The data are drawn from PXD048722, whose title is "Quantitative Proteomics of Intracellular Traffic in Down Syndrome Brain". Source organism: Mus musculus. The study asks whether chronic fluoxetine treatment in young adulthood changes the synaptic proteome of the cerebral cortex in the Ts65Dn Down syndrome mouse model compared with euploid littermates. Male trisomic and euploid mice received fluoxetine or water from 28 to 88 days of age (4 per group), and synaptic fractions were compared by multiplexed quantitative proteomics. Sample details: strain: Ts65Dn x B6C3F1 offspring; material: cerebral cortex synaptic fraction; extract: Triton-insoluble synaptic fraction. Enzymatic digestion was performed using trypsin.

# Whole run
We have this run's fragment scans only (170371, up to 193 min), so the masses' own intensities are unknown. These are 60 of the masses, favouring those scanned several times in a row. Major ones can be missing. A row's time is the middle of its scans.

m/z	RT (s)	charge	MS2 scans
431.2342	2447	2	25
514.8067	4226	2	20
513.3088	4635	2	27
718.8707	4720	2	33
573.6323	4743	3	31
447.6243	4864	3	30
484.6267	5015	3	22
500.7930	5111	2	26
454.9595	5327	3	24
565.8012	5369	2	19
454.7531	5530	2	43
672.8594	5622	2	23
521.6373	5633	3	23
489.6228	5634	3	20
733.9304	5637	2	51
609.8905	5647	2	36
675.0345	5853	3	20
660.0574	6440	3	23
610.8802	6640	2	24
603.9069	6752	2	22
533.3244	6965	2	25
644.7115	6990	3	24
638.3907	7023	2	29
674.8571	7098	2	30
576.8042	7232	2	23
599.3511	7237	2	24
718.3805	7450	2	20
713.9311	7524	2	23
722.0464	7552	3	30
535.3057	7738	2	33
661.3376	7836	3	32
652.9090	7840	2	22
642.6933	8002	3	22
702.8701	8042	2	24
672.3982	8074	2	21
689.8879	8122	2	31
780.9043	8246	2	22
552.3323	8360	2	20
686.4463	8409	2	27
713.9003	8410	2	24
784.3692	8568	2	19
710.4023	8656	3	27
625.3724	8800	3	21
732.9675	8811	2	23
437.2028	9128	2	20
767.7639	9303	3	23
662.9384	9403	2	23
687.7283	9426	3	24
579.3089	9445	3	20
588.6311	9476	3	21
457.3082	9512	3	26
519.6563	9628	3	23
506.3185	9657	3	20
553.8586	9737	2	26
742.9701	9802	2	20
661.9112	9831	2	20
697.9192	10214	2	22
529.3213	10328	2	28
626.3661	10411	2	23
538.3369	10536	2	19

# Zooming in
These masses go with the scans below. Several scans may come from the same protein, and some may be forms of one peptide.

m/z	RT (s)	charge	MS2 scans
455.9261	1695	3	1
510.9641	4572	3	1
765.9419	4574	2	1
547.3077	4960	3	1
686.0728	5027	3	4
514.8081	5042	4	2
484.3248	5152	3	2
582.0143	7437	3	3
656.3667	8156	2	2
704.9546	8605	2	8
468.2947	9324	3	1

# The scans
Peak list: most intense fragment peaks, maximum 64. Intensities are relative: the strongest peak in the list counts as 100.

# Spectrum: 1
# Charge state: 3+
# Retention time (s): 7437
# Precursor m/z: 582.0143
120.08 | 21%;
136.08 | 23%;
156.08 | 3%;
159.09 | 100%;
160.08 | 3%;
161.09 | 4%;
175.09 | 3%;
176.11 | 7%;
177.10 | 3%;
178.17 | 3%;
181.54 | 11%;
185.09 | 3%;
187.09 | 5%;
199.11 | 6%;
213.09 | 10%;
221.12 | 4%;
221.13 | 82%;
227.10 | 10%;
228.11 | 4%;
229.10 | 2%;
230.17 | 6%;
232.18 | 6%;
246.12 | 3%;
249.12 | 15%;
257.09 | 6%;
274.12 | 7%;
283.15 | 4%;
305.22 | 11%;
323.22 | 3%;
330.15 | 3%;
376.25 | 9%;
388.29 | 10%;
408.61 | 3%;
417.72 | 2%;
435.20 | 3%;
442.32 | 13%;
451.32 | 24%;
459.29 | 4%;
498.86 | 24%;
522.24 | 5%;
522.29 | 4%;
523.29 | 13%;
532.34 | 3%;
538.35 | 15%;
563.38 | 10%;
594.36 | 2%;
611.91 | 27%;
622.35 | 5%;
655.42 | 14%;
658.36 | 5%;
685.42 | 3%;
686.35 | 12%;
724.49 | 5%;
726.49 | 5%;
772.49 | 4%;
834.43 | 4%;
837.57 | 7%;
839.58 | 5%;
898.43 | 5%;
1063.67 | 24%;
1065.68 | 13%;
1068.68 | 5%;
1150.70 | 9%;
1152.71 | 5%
Possible sequences: {"TFWSPELK(tmtpro)K(tmtpro)": 0.99}
Protein: ERC protein 2 (Erc2, Q6PH08) (or a close relative)
Matched peaks: 451.32 (y1); 442.32 (y2(2+)); 498.86 (y3(2+)); 563.38 (y4(2+)); 611.91 (y5(2+)); 655.42 (y6(2+)); 249.12 (b2); 435.20 (b3); 522.24 (b4); 221.13 (a2); 185.09 (int(SP)); 199.11 (int(PE-CO)); 227.10 (int(PE)); 246.12 (int(WS-CO)); 274.12 (int(WS)); 772.49 (int(PELK(tmtpro))); 120.08 (imm F); 159.09 (imm W); 305.22 (cleaved tag)

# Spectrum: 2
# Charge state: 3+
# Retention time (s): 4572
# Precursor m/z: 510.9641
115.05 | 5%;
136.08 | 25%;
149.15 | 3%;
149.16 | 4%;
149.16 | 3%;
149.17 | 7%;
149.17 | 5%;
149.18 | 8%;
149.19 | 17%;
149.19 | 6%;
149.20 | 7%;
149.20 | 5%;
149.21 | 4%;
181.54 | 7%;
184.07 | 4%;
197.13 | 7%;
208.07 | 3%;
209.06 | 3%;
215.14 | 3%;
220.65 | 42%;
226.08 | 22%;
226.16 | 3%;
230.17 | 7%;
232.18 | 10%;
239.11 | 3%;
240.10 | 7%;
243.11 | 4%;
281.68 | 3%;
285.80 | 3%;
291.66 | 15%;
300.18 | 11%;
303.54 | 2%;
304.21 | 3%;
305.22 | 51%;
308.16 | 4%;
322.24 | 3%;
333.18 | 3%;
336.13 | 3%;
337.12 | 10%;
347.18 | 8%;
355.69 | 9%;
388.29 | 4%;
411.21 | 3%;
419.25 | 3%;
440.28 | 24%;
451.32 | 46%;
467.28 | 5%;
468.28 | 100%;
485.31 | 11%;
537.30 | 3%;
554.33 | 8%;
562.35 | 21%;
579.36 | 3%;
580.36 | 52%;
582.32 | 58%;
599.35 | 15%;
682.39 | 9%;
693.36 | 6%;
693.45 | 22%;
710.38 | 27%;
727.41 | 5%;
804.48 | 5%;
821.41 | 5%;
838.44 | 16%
Possible sequences: {"(tmtpro)-YNQQLEK(tmtpro)": 0.99}
Protein: ERC protein 2 (Erc2, Q6PH08)
Matched peaks: 451.32 (y1); 226.16 (y1(2+)); 580.36 (y2); 693.45 (y3); 468.28 (b1); 582.32 (b2); 710.38 (b3); 838.44 (b4); 562.35 (y2-H2O); 281.68 (y2-H2O(2+)); 804.48 (y4-NH3); 693.36 (b3-NH3); 821.41 (b4-NH3); 440.28 (a1); 554.33 (a2); 682.39 (a3); 243.11 (int(NQ)); 136.08 (imm Y); 305.22 (cleaved tag)

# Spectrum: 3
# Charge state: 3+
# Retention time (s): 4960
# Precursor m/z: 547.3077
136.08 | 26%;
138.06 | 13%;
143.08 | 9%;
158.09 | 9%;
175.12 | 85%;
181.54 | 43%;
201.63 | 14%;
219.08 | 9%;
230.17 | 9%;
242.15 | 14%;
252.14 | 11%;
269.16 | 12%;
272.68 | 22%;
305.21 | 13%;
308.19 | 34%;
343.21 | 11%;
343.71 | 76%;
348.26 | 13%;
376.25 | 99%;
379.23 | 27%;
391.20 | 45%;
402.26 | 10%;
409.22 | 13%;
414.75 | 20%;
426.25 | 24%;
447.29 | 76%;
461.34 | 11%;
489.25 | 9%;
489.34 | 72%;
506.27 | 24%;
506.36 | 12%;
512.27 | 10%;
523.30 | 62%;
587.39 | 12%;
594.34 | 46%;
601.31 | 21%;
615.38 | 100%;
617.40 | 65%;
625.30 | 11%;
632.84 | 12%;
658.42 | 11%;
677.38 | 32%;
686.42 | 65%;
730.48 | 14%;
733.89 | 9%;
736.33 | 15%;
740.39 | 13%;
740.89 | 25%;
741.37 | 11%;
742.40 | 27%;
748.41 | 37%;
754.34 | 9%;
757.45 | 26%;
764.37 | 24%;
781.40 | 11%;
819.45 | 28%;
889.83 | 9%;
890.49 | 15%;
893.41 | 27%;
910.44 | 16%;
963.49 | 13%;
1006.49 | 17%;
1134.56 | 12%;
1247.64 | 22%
Possible sequences: {"(tmtpro)-AIQLEYSEARR": 0.99}
Protein: 26S proteasome non-ATPase regulatory subunit 3 (Psmd3, P14685)
Matched peaks: 175.12 (y1); 402.26 (y3); 201.63 (y3(2+)); 781.40 (y6); 391.20 (y6(2+)); 910.44 (y7); 512.27 (y8(2+)); 632.84 (y10(2+)); 376.25 (b1); 489.34 (b2); 617.40 (b3); 730.48 (b4); 158.09 (y1-NH3); 601.31 (y5-NH3); 764.37 (y6-NH3); 893.41 (y7-NH3); 1006.49 (y8-NH3); 1134.56 (y9-NH3); 1247.64 (y10-NH3); 348.26 (a1); 461.34 (a2); 136.08 (imm Y); 305.21 (cleaved tag)
Further peaks fit a co-eluting peptide: (tmtpro)-AAPAAAAAM(ox)APPGPR, charge 3, m/z 547.30; its peaks: 426.25 (y4); 447.29 (b2); 523.30 (y5); 594.34 (y6); 615.38 (b4); 686.42 (b5); 741.37 (y7); 757.45 (b6)

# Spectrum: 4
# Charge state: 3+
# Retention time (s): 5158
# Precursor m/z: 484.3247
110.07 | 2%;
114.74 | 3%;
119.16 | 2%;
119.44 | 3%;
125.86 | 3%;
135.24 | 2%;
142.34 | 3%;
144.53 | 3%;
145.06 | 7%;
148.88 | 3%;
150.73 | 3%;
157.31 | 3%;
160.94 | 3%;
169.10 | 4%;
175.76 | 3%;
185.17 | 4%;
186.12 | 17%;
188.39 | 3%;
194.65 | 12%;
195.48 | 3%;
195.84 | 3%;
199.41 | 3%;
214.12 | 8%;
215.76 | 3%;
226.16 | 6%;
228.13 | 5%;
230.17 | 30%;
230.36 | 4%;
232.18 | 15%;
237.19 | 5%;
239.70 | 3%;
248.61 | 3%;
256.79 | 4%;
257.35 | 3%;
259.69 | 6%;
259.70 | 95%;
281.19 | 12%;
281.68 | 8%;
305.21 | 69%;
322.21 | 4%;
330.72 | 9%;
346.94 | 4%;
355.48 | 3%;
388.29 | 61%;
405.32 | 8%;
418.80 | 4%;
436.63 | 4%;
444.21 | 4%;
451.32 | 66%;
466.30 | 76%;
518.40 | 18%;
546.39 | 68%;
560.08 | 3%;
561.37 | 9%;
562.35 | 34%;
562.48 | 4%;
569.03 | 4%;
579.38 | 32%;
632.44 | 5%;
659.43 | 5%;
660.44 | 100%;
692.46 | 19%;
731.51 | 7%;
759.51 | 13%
Possible sequences: {"K(tmtpro)INVLQK(tmtpro)": 0.55}
Protein: ERC protein 2 (Erc2, Q6PH08) (or a close relative), if the peptide is right
Matched peaks: 451.32 (y1); 226.16 (y1(2+)); 579.38 (y2); 692.46 (y3); 546.39 (b2); 660.44 (b3); 330.72 (b3(2+)); 759.51 (b4); 561.37 (y2-H2O); 562.35 (y2-NH3); 281.68 (y2-NH3(2+)); 322.21 (b3-NH3(2+)); 405.32 (a1); 518.40 (a2); 632.44 (a3); 731.51 (a4); 186.12 (int(NV-CO)); 214.12 (int(NV)); 228.13 (int(IN)); 305.21 (cleaved tag)

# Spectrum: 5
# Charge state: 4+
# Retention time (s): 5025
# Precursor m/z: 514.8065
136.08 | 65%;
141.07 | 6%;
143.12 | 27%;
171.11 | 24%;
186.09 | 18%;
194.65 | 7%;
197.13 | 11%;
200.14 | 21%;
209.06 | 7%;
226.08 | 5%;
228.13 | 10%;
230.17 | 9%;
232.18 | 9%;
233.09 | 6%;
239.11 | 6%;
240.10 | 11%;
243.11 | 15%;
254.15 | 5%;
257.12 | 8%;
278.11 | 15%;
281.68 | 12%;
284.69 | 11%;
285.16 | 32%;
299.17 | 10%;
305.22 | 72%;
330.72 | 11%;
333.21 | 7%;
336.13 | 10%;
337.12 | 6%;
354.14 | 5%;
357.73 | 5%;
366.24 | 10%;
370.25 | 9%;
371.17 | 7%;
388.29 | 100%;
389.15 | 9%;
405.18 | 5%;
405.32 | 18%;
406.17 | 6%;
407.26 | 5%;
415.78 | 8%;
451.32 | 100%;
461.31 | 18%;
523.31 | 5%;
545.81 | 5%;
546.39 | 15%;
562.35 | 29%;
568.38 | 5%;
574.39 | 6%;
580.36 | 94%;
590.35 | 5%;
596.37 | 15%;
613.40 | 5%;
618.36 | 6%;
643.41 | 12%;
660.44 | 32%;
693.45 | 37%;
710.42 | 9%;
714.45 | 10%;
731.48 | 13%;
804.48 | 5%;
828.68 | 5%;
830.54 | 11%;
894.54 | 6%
Compared with scan 2, the neutral mass is about 525.33 Da heavier. The peaks in common include scan 2's y1, y2 and y3.
Possible sequences: {"VANLK(tmtpro)YNQQLEK(tmtpro)": 0.99}
Protein: ERC protein 2 (Erc2, Q6PH08)
Matched peaks: 451.32 (y1); 580.36 (y2); 693.45 (y3); 171.11 (b2); 285.16 (b3); 830.54 (b5); 415.78 (b5(2+)); 618.36 (b8(2+)); 562.35 (y2-H2O); 281.68 (y2-H2O(2+)); 804.48 (y4-NH3); 523.31 (y6-H2O(2+)); 407.26 (b5-NH3(2+)); 545.81 (b7-NH3(2+)); 143.12 (a2); 186.09 (int(AN)); 200.14 (int(NL-CO)); 228.13 (int(NL)); 243.11 (int(NQ)); 257.12 (int(QQ)); 278.11 (int(YN)); 299.17 (int(ANL)); 371.17 (int(NQQ)); 406.17 (int(YNQ)); 546.39 (int(LK(tmtpro))); 568.38 (int(K(tmtpro)Y-CO)); 596.37 (int(K(tmtpro)Y)); 660.44 (int(NLK(tmtpro))); 710.42 (int(K(tmtpro)YN)); 731.48 (int(ANLK(tmtpro))); 136.08 (imm Y); 305.22 (cleaved tag)

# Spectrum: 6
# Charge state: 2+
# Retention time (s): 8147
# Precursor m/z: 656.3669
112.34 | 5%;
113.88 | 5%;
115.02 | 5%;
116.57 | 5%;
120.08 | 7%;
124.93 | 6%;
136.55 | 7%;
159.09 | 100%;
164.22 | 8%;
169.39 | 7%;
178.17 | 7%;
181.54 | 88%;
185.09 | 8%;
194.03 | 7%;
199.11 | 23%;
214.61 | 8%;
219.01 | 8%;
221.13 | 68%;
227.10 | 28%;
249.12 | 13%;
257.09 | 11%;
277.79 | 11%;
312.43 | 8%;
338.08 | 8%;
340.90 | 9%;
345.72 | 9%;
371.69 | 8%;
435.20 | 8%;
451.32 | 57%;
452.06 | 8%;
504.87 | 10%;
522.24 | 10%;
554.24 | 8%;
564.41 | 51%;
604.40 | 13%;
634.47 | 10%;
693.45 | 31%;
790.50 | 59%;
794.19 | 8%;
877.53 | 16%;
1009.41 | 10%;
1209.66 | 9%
Relative to scan 1, the neutral mass is about 432.30 Da lighter. Recurring here: scan 1's b2, b3, b4 and y1.
Possible sequences: {"TFWSPELK(tmtpro)": 0.99}
Protein: ERC protein 2 (Erc2, Q6PH08) (or a close relative)
Matched peaks: 451.32 (y1); 564.41 (y2); 693.45 (y3); 790.50 (y4); 877.53 (y5); 249.12 (b2); 435.20 (b3); 522.24 (b4); 221.13 (a2); 185.09 (int(SP)); 199.11 (int(PE-CO)); 227.10 (int(PE)); 120.08 (imm F); 159.09 (imm W)

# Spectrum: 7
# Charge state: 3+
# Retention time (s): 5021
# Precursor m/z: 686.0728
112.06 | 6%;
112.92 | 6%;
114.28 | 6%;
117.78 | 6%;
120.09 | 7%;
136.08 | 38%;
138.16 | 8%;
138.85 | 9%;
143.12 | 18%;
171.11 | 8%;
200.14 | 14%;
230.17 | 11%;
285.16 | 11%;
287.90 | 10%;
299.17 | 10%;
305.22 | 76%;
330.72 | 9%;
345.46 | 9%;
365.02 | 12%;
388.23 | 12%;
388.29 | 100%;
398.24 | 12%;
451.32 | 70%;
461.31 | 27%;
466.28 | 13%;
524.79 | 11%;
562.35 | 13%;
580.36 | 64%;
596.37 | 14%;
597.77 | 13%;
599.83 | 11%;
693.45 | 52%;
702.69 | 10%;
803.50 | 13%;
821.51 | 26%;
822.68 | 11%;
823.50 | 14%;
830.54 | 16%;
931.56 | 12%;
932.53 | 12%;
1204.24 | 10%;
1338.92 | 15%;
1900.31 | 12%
Same neutral mass as scan 5, in a different charge state and at about the same time. Recurring here: scan 5's b2, b3, b5, y1, y2 and y3.
Possible sequences: {"VANLK(tmtpro)YNQQLEK(tmtpro)": 0.99}
Protein: ERC protein 2 (Erc2, Q6PH08)
Matched peaks: 451.32 (y1); 580.36 (y2); 693.45 (y3); 821.51 (y4); 171.11 (b2); 285.16 (b3); 398.24 (b4); 830.54 (b5); 562.35 (y2-H2O); 803.50 (y4-H2O); 931.56 (y5-H2O); 932.53 (y5-NH3); 466.28 (y5-H2O(2+)); 143.12 (a2); 299.17 (int(ANL)); 596.37 (int(K(tmtpro)Y)); 823.50 (int(NLK(tmtpro)Y)); 136.08 (imm Y); 305.22 (cleaved tag)

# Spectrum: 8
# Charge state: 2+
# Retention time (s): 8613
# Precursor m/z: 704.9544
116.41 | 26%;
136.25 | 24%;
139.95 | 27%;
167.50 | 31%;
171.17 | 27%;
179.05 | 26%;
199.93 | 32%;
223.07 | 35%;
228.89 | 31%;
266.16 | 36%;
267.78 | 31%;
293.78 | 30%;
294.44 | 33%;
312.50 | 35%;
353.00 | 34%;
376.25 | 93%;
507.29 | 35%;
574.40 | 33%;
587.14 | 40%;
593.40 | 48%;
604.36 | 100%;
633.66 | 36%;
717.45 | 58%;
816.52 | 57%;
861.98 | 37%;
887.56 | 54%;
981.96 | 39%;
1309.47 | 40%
Possible sequences: {"(tmtpro)-ALDLVAAK(tmtpro)": 0.99}
Protein: 26S proteasome non-ATPase regulatory subunit 3 (Psmd3, P14685)
Matched peaks: 593.40 (y3); 376.25 (b1); 604.36 (b3); 717.45 (b4); 816.52 (b5); 887.56 (b6)

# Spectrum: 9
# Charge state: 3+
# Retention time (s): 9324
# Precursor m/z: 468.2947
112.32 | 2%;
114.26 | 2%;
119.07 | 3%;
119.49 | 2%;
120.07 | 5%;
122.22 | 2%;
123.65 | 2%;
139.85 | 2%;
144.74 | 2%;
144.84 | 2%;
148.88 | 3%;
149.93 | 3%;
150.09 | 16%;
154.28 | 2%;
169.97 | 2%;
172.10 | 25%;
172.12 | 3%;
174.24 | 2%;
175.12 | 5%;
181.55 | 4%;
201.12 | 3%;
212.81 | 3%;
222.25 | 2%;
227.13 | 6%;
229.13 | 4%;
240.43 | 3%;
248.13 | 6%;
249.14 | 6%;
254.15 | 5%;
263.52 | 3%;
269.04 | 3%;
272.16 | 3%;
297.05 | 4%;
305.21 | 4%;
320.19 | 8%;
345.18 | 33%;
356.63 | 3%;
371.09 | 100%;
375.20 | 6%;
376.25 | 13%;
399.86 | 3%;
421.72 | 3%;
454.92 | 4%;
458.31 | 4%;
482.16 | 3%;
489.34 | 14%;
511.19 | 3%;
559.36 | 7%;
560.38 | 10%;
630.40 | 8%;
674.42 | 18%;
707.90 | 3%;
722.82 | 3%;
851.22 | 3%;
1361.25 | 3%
Possible sequences: {"(tmtpro)-ALANVATVLAR": 0.99}
Protein: Nicastrin (Ncstn, P57716)
Matched peaks: 175.12 (y1); 458.31 (y4); 559.36 (y5); 630.40 (y6); 376.25 (b1); 489.34 (b2); 560.38 (b3); 674.42 (b4); 229.13 (y2-NH3); 254.15 (int(VAT-H2O)); 272.16 (int(VAT)); 305.21 (cleaved tag)

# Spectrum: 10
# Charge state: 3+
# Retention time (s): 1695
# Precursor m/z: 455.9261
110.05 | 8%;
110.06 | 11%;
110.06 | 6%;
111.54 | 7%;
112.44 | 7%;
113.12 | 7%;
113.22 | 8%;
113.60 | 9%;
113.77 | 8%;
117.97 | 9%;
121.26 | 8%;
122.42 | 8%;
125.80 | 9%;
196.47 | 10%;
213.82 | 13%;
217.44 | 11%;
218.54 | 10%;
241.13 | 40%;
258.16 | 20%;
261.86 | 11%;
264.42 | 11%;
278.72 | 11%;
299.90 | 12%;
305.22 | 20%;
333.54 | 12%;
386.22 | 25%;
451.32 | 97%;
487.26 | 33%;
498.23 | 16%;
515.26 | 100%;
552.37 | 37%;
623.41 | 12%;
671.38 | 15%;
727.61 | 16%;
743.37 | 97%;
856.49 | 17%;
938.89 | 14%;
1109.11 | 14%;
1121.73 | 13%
Possible sequences: {"TRQELDATK(tmtpro)": 0.99}
Protein: ERC protein 2 (Erc2, Q6PH08)
Matched peaks: 451.32 (y1); 552.37 (y2); 623.41 (y3); 258.16 (b2); 386.22 (b3); 515.26 (b4); 743.37 (b6); 241.13 (b2-NH3); 498.23 (b4-NH3); 487.26 (a4); 305.22 (cleaved tag)

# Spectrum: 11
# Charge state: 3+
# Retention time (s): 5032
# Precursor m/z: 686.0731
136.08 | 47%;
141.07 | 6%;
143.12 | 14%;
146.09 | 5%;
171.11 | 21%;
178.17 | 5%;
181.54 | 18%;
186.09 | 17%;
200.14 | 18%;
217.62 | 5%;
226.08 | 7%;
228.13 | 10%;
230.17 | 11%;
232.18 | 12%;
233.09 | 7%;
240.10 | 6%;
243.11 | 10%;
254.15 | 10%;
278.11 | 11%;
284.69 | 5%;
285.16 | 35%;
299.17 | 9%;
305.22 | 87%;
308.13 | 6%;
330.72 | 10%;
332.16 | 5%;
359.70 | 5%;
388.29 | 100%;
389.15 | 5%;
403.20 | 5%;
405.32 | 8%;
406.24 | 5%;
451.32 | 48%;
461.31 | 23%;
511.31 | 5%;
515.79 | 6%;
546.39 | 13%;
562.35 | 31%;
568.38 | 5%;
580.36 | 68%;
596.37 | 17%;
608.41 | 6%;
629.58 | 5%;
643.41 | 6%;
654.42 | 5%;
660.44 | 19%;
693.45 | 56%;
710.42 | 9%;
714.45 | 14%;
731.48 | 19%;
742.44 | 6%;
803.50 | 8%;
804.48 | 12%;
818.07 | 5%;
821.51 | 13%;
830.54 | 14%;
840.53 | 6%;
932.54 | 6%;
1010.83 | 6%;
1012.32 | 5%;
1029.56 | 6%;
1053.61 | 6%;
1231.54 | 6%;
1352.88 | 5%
Same neutral mass as scan 5, in a different charge state and at about the same time. Shared peaks include scan 5's b2, b3, b5, y1, y2 and y3.
Possible sequences: {"VANLK(tmtpro)YNQQLEK(tmtpro)": 0.99}
Protein: ERC protein 2 (Erc2, Q6PH08)
Matched peaks: 451.32 (y1); 580.36 (y2); 693.45 (y3); 821.51 (y4); 171.11 (b2); 285.16 (b3); 830.54 (b5); 562.35 (y2-H2O); 803.50 (y4-H2O); 804.48 (y4-NH3); 932.54 (y5-NH3); 143.12 (a2); 299.17 (int(ANL)); 660.44 (int(NLK(tmtpro))); 710.42 (int(K(tmtpro)YN)); 731.48 (int(ANLK(tmtpro))); 136.08 (imm Y); 305.22 (cleaved tag)

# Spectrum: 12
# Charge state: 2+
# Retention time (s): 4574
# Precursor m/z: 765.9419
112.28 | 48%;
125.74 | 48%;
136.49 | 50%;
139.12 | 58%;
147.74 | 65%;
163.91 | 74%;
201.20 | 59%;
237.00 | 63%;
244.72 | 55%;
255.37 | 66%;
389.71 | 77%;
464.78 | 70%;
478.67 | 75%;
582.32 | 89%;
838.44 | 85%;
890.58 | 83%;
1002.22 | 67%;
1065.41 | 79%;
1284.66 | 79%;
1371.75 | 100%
Possible sequences: {"(tmtpro)-YNQQLEK(tmtpro)": 0.90}
Protein: ERC protein 2 (Erc2, Q6PH08)
Matched peaks: 582.32 (b2); 838.44 (b4)

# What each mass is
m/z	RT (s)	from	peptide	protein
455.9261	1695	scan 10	TRQELDATK(tmtpro)	Erc2
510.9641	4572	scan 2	(tmtpro)-YNQQLEK(tmtpro)	Erc2
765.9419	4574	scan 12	(tmtpro)-YNQQLEK(tmtpro)	Erc2
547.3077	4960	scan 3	(tmtpro)-AIQLEYSEARR	Psmd3
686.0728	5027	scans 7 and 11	VANLK(tmtpro)YNQQLEK(tmtpro)	Erc2
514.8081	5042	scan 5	VANLK(tmtpro)YNQQLEK(tmtpro)	Erc2
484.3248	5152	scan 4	K(tmtpro)INVLQK(tmtpro) (uncertain)	Erc2 (or a close relative), if the peptide is right
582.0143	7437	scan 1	TFWSPELK(tmtpro)K(tmtpro)	Erc2 (or a close relative)
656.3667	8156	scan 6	TFWSPELK(tmtpro)	Erc2 (or a close relative)
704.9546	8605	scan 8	(tmtpro)-ALDLVAAK(tmtpro)	Psmd3
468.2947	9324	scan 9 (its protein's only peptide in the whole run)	(tmtpro)-ALANVATVLAR	Ncstn (rests on one peptide)

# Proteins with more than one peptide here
- Scans 1, 2, 5, 6, 7, 10, 11 and 12: 5 peptides of ERC protein 2 (Erc2, Q6PH08). These scans cover residues 184-192, 765-776 and 812-820 of its 957 residues. 2 of the peptides could also come from a close relative. Scan 4 may belong here too.
- Scans 3 and 8: 2 peptides of 26S proteasome non-ATPase regulatory subunit 3 (Psmd3, P14685). These scans cover residues 198-205 and 293-303 of its 530 residues.